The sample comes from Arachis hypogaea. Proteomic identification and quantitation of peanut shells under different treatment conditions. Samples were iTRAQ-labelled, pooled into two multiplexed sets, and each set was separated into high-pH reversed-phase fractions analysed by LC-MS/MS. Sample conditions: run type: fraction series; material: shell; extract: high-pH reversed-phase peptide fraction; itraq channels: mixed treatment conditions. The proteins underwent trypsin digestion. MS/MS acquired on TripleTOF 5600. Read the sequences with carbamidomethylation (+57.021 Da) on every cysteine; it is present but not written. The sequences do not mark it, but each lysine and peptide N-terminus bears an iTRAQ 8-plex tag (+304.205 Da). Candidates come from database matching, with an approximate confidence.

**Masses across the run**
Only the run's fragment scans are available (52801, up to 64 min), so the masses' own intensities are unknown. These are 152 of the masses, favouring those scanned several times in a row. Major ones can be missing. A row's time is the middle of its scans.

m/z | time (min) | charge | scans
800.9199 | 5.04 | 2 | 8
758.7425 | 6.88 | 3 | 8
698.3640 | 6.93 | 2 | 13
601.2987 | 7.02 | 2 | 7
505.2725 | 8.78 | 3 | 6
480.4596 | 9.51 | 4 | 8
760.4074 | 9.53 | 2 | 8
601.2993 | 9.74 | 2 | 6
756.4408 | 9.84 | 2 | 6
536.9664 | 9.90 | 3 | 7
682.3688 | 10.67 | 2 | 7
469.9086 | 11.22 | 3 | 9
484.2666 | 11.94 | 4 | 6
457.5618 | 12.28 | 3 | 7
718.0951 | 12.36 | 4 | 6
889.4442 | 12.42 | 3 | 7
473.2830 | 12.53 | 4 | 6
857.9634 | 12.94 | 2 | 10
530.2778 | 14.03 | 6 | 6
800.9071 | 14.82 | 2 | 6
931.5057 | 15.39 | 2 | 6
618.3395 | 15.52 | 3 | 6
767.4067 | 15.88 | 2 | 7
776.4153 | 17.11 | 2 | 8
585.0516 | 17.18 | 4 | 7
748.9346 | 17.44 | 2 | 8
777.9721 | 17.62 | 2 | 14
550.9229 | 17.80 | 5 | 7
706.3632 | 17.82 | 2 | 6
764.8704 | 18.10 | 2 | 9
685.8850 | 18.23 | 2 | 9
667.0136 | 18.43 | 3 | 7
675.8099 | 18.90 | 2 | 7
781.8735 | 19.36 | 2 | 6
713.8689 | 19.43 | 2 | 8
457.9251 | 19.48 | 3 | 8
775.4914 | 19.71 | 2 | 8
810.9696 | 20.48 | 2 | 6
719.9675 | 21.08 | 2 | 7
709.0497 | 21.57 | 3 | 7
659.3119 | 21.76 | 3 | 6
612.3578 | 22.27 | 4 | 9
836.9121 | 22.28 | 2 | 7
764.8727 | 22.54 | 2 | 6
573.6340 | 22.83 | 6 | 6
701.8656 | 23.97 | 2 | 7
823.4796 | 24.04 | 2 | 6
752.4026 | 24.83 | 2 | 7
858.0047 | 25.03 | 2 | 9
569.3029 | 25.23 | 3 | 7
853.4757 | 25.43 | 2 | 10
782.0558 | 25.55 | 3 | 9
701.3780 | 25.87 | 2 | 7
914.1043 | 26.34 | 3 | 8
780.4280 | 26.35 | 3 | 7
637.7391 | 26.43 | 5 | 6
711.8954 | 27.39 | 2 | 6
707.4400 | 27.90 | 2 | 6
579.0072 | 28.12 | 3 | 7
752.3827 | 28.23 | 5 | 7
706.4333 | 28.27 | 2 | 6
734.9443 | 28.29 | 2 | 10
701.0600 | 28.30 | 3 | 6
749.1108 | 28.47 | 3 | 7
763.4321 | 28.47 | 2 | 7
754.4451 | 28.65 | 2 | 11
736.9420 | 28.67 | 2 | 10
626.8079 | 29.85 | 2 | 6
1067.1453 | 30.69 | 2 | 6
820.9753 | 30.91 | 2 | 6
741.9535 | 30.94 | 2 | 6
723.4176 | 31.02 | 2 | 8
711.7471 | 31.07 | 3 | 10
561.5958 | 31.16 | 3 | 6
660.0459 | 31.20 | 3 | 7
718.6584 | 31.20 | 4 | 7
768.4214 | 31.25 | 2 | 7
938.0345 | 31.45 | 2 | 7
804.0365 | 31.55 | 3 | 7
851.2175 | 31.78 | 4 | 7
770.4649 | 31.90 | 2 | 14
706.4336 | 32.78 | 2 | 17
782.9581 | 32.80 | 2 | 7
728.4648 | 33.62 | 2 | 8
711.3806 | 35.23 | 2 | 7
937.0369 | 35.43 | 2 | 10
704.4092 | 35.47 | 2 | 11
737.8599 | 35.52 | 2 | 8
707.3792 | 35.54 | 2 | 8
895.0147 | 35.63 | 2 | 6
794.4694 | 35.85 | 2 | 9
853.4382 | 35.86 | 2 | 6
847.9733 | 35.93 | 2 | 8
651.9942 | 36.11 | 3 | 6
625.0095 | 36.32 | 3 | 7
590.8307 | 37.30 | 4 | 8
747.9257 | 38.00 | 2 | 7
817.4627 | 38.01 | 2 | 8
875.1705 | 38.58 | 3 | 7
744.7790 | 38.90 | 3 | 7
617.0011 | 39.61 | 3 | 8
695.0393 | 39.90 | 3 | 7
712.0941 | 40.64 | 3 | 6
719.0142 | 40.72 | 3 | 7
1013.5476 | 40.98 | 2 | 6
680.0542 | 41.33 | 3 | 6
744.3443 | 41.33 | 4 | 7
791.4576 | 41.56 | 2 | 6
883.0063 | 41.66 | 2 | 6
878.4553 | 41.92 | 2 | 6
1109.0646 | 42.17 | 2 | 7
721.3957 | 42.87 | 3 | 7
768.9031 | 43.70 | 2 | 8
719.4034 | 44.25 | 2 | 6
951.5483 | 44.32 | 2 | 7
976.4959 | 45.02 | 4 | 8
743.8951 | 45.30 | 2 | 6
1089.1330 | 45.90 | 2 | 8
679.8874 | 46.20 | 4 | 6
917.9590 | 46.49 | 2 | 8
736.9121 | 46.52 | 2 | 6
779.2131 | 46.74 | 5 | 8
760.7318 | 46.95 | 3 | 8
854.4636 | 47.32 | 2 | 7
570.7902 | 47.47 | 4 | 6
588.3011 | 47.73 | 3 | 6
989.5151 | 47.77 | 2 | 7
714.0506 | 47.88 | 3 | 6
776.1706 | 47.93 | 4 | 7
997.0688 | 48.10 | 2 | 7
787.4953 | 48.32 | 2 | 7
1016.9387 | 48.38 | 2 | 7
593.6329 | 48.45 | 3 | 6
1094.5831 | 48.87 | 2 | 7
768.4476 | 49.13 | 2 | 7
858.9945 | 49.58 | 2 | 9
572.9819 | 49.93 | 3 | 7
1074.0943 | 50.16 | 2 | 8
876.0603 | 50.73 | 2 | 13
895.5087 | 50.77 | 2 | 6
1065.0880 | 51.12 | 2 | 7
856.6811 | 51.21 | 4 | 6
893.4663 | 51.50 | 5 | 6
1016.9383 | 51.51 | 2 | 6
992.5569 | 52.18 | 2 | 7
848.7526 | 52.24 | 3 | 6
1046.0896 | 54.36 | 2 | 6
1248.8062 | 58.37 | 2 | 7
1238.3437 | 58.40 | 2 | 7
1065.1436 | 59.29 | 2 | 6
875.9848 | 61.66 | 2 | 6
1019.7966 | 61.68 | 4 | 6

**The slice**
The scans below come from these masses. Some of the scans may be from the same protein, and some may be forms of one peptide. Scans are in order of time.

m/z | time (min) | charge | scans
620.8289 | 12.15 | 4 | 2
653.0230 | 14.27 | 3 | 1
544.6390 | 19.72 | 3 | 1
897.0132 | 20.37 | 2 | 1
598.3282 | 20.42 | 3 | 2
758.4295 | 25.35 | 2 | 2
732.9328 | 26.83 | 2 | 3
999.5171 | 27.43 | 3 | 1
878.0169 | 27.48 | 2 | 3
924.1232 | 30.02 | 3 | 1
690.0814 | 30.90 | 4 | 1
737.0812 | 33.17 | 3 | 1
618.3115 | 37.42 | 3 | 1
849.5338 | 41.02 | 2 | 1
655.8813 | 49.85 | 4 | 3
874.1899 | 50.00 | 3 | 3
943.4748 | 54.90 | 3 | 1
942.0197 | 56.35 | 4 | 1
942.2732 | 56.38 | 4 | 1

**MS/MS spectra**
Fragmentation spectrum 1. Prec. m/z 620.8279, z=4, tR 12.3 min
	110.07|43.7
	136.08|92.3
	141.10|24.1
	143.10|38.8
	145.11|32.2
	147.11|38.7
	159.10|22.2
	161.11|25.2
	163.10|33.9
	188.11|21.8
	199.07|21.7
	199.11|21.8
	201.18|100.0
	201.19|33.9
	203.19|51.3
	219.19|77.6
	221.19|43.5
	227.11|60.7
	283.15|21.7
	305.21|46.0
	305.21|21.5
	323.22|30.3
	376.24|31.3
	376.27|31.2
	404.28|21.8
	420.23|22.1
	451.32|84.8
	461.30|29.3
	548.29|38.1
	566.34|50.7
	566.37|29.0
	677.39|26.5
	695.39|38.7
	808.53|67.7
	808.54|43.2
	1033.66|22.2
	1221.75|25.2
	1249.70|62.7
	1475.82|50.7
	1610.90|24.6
Plausible peptides:
1) AKPQSEPEYFEDK	firm
From: Protein HEAT INTOLERANT 4-like (Ahy_B03g063484, A0A444ZXA3)
Fragment assignments:
mz,ion
451.32,y1+
566.34,y2+
695.39,y3+
808.54,b2+
1033.66,b4+
1475.82,b8+
136.08,immonium Y
305.21,whole tag

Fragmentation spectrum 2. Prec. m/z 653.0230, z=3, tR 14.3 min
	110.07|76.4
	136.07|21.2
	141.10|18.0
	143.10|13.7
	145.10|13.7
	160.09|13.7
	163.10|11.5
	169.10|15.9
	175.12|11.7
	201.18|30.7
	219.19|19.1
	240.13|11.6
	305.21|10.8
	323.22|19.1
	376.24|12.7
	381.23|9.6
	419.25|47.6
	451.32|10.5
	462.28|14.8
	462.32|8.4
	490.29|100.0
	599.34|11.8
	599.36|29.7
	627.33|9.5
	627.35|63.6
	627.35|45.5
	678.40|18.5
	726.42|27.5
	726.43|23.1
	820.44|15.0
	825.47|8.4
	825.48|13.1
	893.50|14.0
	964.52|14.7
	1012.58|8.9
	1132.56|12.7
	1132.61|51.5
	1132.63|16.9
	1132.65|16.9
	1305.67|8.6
Plausible peptides:
1) NAHVVPAANTYVQIR	firm
From: Protein DETOXIFICATION (Ahy_B03g068046, A0A445A8F9)
Fragment assignments:
mz,ion
175.12,y1+
678.40,y5+
893.50,y7+
964.52,y8+
1132.61,y10+
419.25,b1+
490.29,b2+
627.35,b3+
726.42,b4+
825.48,b5+
599.36,a3+
141.10,PA-CO internal
169.10,PA internal
240.13,PAA internal
110.07,immonium H
136.07,immonium Y
305.21,whole tag

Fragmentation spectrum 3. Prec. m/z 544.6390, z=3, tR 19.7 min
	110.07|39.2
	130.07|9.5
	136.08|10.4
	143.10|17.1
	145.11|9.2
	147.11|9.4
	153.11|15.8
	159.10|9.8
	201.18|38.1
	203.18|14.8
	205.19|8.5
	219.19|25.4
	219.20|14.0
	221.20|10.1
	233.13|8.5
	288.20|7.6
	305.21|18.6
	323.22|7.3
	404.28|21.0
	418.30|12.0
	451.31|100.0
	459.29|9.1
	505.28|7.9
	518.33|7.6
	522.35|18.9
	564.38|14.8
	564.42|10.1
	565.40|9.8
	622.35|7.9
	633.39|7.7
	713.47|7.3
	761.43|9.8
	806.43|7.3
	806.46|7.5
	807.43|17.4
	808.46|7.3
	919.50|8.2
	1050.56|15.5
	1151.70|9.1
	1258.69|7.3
Plausible peptides:
1) VQMSAAAFAK	speculative
From: Inositol hexakisphosphate and diphosphoinositol-pentakisphosphate kinase (Ahy_A04g017740, A0A445DC04), if the peptide is right
Fragment assignments:
mz,ion
451.31,y1+
522.35,y2+
404.28,b1+

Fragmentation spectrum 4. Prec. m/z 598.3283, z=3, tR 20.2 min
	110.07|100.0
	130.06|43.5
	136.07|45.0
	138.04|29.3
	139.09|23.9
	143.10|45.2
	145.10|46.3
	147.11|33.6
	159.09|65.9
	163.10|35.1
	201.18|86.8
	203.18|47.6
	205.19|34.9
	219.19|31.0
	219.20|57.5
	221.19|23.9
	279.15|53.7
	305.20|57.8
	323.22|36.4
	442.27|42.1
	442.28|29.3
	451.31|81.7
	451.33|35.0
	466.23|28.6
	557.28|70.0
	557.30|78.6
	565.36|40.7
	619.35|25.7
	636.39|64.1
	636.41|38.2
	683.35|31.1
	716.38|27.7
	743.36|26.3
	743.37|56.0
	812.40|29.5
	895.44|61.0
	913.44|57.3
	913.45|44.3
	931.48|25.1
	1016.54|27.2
Plausible peptides:
1) HDWSTLIANK	firm
From: Glutathione reductase (Ahy_B06g079905, A0A444YGG9)
Fragment assignments:
mz,ion
451.31,y1+
565.36,y2+
636.39,y3+
442.27,b1+
557.30,b2+
279.15,b2++
743.37,b3+
466.23,b5++
812.40,b4-H2O+
913.45,b5-H2O+
110.07,immonium H
159.09,immonium W

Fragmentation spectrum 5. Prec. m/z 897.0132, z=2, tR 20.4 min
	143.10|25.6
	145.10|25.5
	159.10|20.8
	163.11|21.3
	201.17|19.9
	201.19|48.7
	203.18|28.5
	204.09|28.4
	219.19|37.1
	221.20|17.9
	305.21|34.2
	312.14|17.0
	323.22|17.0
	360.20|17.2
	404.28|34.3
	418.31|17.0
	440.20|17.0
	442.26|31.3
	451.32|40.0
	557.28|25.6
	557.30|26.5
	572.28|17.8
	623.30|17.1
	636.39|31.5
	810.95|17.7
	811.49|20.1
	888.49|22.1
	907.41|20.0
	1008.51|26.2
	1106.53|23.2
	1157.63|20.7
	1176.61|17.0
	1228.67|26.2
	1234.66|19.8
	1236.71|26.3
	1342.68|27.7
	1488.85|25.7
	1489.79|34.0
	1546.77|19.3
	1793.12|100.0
Same neutral mass as scan 4, in a different charge state and at about the same time. Recurring here: that scan's b1+, b2+, y1+ and y3+.
Plausible peptides:
1) HDWSTLIANK	firm
From: Glutathione reductase (Ahy_B06g079905, A0A444YGG9)
Fragment assignments:
mz,ion
451.32,y1+
636.39,y3+
1236.71,y8+
442.26,b1+
557.30,b2+
1157.63,b7+
1228.67,b8+
1342.68,b9+
888.49,prec-NH3++
305.21,whole tag

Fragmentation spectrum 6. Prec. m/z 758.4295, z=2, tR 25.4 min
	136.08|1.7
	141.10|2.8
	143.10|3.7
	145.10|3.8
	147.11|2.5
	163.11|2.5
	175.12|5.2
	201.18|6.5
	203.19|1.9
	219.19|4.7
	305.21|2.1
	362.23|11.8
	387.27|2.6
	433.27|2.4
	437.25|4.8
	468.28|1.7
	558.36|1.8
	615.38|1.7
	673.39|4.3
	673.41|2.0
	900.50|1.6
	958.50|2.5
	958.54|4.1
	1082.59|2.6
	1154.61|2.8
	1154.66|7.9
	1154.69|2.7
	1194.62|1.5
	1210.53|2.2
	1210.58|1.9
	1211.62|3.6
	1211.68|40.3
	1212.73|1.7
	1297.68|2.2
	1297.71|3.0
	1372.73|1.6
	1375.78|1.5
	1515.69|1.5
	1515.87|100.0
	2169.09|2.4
Plausible peptides:
1) GPVGVEGLLTNR	good
From: a variant or close relative of Delta-1-pyrroline-5-carboxylate synthase (Ahy_B04g072623, A0A444ZNE3)
Fragment assignments:
mz,ion
175.12,y1+
673.39,y6+
958.54,y9+
1154.66,y11+
362.23,b1+
558.36,b3+
615.38,b4+
900.50,b7+
305.21,whole tag

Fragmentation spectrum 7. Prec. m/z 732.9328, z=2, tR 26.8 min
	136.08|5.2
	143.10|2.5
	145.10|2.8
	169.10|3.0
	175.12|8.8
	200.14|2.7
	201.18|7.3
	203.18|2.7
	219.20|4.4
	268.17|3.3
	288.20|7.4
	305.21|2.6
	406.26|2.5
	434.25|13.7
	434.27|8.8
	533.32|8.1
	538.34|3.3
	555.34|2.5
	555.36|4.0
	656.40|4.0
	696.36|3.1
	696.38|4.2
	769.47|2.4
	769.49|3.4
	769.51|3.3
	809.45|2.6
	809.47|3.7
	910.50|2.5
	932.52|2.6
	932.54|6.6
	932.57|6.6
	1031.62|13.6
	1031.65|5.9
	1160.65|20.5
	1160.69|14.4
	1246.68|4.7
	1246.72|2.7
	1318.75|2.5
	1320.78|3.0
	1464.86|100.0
Plausible peptides:
1) EVYLTPAVLR	firm
From: Protein mago nashi isogeny (Ahy_A09g045988, A0A444XED0)
Fragment assignments:
mz,ion
175.12,y1+
288.20,y2+
555.36,y5+
656.40,y6+
769.49,y7+
932.54,y8+
1031.62,y9+
434.25,b1+
533.32,b2+
696.38,b3+
809.47,b4+
910.50,b5+
538.34,y5-NH3+
406.26,a1+
1464.86,prec+
136.08,immonium Y
305.21,whole tag

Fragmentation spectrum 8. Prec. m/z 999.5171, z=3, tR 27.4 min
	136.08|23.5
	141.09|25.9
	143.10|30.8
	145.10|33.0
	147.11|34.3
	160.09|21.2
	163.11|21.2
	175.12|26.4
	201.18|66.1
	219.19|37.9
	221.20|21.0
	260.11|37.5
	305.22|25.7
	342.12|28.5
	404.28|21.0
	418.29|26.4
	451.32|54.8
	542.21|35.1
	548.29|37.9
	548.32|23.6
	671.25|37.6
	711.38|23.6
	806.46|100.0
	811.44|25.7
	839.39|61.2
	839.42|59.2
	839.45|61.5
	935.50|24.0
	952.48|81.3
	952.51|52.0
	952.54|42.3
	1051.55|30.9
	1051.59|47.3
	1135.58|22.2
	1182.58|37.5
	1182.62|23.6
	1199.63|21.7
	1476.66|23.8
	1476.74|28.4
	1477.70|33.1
Plausible peptides:
1) NEYQIVMQPIPEDAEEPEEK	good
From: Cell division cycle 5-like protein (Ahy_A02g007677, A0A445EDG4)
Fragment assignments:
mz,ion
451.32,y1+
806.46,y4+
935.50,y5+
1135.58,y7+
548.29,b2+
839.42,b4+
952.51,b5+
1051.59,b6+
1182.62,b7+
542.21,PEDAE internal
671.25,PEDAEE internal
136.08,immonium Y
305.22,whole tag

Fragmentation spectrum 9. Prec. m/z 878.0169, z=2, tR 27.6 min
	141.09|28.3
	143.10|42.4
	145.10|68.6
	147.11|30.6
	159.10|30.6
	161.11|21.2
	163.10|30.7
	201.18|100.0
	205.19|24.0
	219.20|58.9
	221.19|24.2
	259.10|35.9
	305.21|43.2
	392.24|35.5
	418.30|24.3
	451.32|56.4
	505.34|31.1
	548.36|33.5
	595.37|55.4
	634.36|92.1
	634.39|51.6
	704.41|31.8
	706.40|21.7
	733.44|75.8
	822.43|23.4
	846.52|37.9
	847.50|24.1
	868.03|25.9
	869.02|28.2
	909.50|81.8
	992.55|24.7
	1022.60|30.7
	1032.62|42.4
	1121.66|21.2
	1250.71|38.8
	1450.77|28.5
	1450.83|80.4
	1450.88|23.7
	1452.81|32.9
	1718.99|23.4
Plausible peptides:
1) SLEVIWQGSK	firm
From: Alpha-mannosidase (Ahy_A06g029474, A0A445CTA4)
Fragment assignments:
mz,ion
451.32,y1+
595.37,y3+
909.50,y5+
1022.60,y6+
1121.66,y7+
1250.71,y8+
392.24,b1+
634.36,b3+
733.44,b4+
846.52,b5+
1032.62,b6+
706.40,y4-NH3+
869.02,prec-H2O++
305.21,whole tag

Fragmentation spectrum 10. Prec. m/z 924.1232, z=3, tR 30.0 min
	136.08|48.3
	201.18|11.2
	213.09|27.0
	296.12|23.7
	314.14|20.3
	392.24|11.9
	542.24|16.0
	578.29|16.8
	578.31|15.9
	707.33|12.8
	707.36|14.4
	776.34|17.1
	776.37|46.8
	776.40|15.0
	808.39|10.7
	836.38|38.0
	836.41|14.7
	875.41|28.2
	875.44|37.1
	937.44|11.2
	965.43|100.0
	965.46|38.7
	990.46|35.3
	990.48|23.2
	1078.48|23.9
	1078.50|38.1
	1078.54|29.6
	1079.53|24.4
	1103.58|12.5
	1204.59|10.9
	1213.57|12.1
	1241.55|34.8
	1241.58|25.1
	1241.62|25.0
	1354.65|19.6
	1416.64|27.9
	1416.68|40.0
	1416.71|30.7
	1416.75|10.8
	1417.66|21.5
Plausible peptides:
1) SGEEEELYLPDTIDVGNSSQQR	firm
From: Ras-related protein Rab7 (Ahy_A07g035576, A0A445CE48)
Fragment assignments:
mz,ion
776.37,y7+
875.44,y8+
990.46,y9+
1204.59,y11+
1416.68,y13+
392.24,b1+
578.31,b3+
707.36,b4+
836.38,b5+
965.43,b6+
1078.50,b7+
1241.58,b8+
1354.65,b9+
937.44,a6+
213.09,PD internal
542.24,PDTID internal
136.08,immonium Y

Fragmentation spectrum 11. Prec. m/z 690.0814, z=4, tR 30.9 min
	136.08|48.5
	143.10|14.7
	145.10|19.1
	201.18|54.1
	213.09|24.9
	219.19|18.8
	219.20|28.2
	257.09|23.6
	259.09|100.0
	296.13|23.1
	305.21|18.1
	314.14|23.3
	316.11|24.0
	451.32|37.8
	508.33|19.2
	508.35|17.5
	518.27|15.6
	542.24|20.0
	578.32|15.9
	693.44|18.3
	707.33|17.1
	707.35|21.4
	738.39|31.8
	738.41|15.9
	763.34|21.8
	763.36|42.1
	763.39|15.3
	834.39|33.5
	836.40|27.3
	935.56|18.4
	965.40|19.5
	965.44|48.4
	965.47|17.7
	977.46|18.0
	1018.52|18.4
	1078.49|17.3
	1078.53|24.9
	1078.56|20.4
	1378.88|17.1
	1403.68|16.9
Plausible peptides:
1) SGEEEELYLPDTIDVGTSSQQR	good
From: a variant or close relative of Ras-related protein Rab7 (Ahy_A07g035576, A0A445CE48)
Fragment assignments:
mz,ion
518.27,y4+
763.36,y7+
977.46,y9+
1403.68,y13+
578.32,b3+
707.35,b4+
836.40,b5+
965.44,b6+
1078.53,b7+
316.11,GEE internal
136.08,immonium Y

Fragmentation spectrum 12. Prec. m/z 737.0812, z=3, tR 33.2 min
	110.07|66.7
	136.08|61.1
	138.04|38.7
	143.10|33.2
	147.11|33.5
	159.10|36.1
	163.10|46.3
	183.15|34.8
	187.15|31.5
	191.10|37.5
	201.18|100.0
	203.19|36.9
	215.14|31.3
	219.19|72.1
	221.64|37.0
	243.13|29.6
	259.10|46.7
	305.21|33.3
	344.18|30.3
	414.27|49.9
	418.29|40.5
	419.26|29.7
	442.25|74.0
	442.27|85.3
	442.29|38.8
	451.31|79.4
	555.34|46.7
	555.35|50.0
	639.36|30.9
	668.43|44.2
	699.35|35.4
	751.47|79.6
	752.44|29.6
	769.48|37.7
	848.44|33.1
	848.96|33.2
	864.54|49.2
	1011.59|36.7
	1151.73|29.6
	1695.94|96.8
Plausible peptides:
1) HLLTIEIDEGRNPILAT	good
From: D-glycerate 3-kinase (Ahy_B09g094763, A0A444XC45)
Fragment assignments:
mz,ion
191.10,y2+
442.27,b1+
221.64,b1++
555.35,b2+
668.43,b3+
769.48,b4+
1011.59,b6+
1695.94,b12+
751.47,b4-H2O+
864.54,b5-H2O+
414.27,a1+
110.07,immonium H
305.21,whole tag

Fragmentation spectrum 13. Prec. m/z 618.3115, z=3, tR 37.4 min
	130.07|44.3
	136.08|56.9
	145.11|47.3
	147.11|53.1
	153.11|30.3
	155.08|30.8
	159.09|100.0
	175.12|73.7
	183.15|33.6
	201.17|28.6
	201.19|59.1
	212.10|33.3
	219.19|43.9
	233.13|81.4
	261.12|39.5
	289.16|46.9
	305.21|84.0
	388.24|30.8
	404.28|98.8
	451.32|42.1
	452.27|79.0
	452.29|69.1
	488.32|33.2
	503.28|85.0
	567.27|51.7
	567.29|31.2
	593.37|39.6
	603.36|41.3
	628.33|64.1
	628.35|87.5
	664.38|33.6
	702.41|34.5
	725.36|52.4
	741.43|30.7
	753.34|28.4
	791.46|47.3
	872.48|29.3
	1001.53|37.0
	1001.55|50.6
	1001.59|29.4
Plausible peptides:
1) M[+15.9949]DWVPYIPLENR	firm
From: Protein HEAT INTOLERANT 4-like (Ahy_B03g063484, A0A444ZXA3)
Fragment assignments:
mz,ion
175.12,y1+
289.16,y2+
628.35,y5+
741.43,y6+
1001.53,y8+
567.27,b2+
753.34,b3+
503.28,b2-CH4SO+
725.36,a3+
136.08,immonium Y
159.09,immonium W
305.21,whole tag

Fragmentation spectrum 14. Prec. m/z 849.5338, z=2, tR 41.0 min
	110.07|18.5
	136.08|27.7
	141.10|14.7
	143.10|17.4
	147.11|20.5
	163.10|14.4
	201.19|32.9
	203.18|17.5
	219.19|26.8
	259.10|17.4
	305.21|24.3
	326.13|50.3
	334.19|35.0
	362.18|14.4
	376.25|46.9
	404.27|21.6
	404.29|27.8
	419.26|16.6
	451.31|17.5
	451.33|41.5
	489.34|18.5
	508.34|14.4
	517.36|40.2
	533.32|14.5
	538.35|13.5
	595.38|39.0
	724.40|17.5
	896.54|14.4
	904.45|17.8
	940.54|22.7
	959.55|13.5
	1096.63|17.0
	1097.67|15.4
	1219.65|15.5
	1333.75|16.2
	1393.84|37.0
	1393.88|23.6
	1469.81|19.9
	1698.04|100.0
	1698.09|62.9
Plausible peptides:
1) AGLRVTTVGSK picked at isotope +1	fair
Fragment assignments:
mz,ion
451.33,y1+
538.35,y2+
595.38,y3+
896.54,y6+
376.25,b1+
305.21,whole tag

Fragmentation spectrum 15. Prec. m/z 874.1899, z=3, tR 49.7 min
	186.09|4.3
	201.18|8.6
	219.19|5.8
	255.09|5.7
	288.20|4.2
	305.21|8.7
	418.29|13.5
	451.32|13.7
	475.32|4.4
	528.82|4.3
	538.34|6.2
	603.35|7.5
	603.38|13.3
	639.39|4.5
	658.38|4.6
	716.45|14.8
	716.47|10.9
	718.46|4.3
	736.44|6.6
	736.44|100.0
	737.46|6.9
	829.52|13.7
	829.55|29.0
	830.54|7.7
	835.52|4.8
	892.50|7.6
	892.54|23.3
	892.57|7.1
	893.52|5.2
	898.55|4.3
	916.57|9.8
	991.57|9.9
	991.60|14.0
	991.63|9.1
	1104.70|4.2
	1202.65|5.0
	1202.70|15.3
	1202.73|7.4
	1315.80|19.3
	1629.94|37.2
Plausible peptides:
1) LGQLLSTGQLSNIVGVPTSK	firm
From: ribose-5-phosphate isomerase (Ahy_A06g027501, A0A445CNX2)
Fragment assignments:
mz,ion
451.32,y1+
538.34,y2+
639.39,y3+
736.44,y4+
835.52,y5+
892.54,y6+
991.60,y7+
1104.70,y8+
418.29,b1+
475.32,b2+
603.38,b3+
716.47,b4+
829.55,b5+
916.57,b6+
1202.70,b9+
1315.80,b10+
1629.94,b13+
186.09,GQ internal
305.21,whole tag

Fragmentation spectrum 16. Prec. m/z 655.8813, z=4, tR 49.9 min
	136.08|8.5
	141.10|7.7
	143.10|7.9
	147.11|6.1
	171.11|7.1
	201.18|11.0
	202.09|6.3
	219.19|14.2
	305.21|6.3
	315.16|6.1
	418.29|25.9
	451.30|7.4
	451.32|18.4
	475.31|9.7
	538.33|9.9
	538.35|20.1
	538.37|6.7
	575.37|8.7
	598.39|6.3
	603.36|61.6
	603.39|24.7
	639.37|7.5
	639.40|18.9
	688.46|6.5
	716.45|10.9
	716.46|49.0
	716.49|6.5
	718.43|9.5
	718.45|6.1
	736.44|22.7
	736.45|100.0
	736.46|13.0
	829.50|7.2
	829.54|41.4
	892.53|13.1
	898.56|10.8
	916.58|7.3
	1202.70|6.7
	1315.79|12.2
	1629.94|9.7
The same neutral mass as scan 15, in a different charge state and at about the same time. The peaks in common include scan 15's b9+, b10+, b13+, y1+, y2+, y3+, y4+ and y6+.
Plausible peptides:
1) LGQLLSTGQLSNIVGVPTSK	firm
From: ribose-5-phosphate isomerase (Ahy_A06g027501, A0A445CNX2)
Fragment assignments:
mz,ion
451.32,y1+
538.35,y2+
639.40,y3+
736.45,y4+
892.53,y6+
418.29,b1+
475.31,b2+
603.36,b3+
716.46,b4+
829.54,b5+
916.58,b6+
1202.70,b9+
1315.79,b10+
1629.94,b13+
718.43,y4-H2O+
898.56,b6-H2O+
688.46,a4+
315.16,LSN internal

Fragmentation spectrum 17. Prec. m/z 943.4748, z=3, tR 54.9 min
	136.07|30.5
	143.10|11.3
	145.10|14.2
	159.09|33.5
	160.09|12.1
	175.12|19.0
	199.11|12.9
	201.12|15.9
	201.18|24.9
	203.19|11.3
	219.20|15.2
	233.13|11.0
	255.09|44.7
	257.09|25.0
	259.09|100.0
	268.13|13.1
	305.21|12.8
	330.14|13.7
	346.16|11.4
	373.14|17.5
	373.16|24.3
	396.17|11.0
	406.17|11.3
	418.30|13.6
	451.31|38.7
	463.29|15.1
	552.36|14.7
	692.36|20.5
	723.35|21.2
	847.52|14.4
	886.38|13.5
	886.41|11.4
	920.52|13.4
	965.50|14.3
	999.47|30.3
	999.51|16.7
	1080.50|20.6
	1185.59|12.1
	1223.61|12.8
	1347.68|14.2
Plausible peptides:
1) DTSDYLWYITSVDISSSESSLR	good
From: Beta-galactosidase (Ahy_A06g026284, A0A445CK23)
Fragment assignments:
mz,ion
175.12,y1+
965.50,y9+
1080.50,y10+
723.35,b4+
886.41,b5+
999.51,b6+
1185.59,b7+
136.07,immonium Y
159.09,immonium W

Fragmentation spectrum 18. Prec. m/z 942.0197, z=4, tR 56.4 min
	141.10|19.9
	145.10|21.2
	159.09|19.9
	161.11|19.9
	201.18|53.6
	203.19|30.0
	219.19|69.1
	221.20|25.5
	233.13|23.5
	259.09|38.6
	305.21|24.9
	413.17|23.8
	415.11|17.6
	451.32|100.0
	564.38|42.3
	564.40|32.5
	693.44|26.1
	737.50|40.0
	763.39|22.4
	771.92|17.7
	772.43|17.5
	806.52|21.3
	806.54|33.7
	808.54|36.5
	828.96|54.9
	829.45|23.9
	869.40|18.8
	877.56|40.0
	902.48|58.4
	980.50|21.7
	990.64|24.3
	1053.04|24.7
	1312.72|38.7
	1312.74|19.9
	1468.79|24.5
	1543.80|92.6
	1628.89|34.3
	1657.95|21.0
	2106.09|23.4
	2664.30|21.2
Plausible peptides:
1) KAPYEDSSGIFWDNDSLAGLLALELK	firm
From: Delta-1-pyrroline-5-carboxylate synthase (Ahy_B04g072623, A0A444ZNE3)
Fragment assignments:
mz,ion
451.32,y1+
693.44,y3+
806.52,y4+
877.56,y5+
990.64,y6+
737.50,b1+
808.54,b2+
1312.72,b6+
1543.80,b9+
902.48,b11++
1053.04,b13++

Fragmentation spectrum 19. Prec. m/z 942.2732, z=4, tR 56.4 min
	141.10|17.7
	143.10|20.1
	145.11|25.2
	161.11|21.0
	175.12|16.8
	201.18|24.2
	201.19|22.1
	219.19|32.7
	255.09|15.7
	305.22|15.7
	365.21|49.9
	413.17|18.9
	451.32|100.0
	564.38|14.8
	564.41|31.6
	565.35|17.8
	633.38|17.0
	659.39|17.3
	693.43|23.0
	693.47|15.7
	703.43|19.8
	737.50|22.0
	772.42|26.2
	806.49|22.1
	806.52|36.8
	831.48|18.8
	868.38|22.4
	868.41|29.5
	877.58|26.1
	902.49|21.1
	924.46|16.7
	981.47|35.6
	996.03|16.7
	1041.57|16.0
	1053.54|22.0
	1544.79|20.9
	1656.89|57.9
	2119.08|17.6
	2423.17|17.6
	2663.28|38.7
Plausible peptides:
1) KAPYEDSSGIFWDNDSLAGLLALELK picked at isotope +1	tentative
2) KAPYEDSSGIFWDN[+0.9840]DSLAGLLALELK	speculative
A deamidated peptide is hard to tell from a heavier isotope of the unmodified one.
From: Delta-1-pyrroline-5-carboxylate synthase (Ahy_B04g072623, A0A444ZNE3), if the peptide is right
Fragment assignments under the best match:
mz,ion
451.32,y1+
564.41,y2+
806.52,y4+
772.42,b9++
1656.89,b10+
902.49,b11++

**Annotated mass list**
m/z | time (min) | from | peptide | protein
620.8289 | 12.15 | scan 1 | AKPQSEPEYFEDK | Protein HEAT INTOLERANT 4-like (A0A444ZXA3)
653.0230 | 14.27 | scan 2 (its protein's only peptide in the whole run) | NAHVVPAANTYVQIR | Protein DETOXIFICATION (A0A445A8F9) (rests on one peptide)
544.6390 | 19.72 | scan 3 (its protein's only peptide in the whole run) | VQMSAAAFAK (only a guess) | Inositol hexakisphosphate and diphosphoinositol-pentakisphosphate kinase (A0A445DC04), if the peptide is right (rests on one peptide)
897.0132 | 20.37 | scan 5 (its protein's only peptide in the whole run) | HDWSTLIANK | Glutathione reductase (A0A444YGG9) (rests on one peptide)
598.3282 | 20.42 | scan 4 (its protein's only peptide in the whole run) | HDWSTLIANK | Glutathione reductase (A0A444YGG9) (rests on one peptide)
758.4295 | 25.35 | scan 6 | GPVGVEGLLTNR | a variant or close relative of Delta-1-pyrroline-5-carboxylate synthase (A0A444ZNE3)
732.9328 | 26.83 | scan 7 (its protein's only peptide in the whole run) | EVYLTPAVLR | Protein mago nashi isogeny (A0A444XED0) (rests on one peptide)
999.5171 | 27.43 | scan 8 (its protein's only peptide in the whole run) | NEYQIVMQPIPEDAEEPEEK | Cell division cycle 5-like protein (A0A445EDG4) (rests on one peptide)
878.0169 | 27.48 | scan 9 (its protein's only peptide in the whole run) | SLEVIWQGSK | Alpha-mannosidase (A0A445CTA4) (rests on one peptide)
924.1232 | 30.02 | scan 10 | SGEEEELYLPDTIDVGNSSQQR | Ras-related protein Rab7 (A0A445CE48)
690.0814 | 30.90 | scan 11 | SGEEEELYLPDTIDVGTSSQQR | a variant or close relative of Ras-related protein Rab7 (A0A445CE48)
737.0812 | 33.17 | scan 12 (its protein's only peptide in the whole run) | HLLTIEIDEGRNPILAT | D-glycerate 3-kinase (A0A444XC45) (rests on one peptide)
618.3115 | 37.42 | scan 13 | M[+15.9949]DWVPYIPLENR | Protein HEAT INTOLERANT 4-like (A0A444ZXA3)
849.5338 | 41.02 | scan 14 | AGLRVTTVGSK picked at isotope +1 (uncertain) | -
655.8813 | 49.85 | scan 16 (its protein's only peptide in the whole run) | LGQLLSTGQLSNIVGVPTSK | ribose-5-phosphate isomerase (A0A445CNX2) (rests on one peptide)
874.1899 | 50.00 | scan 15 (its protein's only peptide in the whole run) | LGQLLSTGQLSNIVGVPTSK | ribose-5-phosphate isomerase (A0A445CNX2) (rests on one peptide)
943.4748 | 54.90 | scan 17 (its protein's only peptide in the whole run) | DTSDYLWYITSVDISSSESSLR | Beta-galactosidase (A0A445CK23) (rests on one peptide)
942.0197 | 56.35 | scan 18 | KAPYEDSSGIFWDNDSLAGLLALELK | Delta-1-pyrroline-5-carboxylate synthase (A0A444ZNE3)
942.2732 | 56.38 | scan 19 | KAPYEDSSGIFWDNDSLAGLLALELK picked at isotope +1 (only a guess) | Delta-1-pyrroline-5-carboxylate synthase (A0A444ZNE3), if the peptide is right

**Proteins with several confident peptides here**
- Scans 1 and 13: 2 peptides of Protein HEAT INTOLERANT 4-like (Ahy_B03g063484, A0A444ZXA3). These scans cover residues 28-40 and 146-157 of its 331 residues.
- Scans 6 and 18: 2 peptides of Delta-1-pyrroline-5-carboxylate synthase (Ahy_B04g072623, A0A444ZNE3) or of its close relatives. Scan 19 may belong here too.
- Scans 10 and 11: 2 peptides of Ras-related protein Rab7 (Ahy_A07g035576, A0A445CE48) or of its close relatives.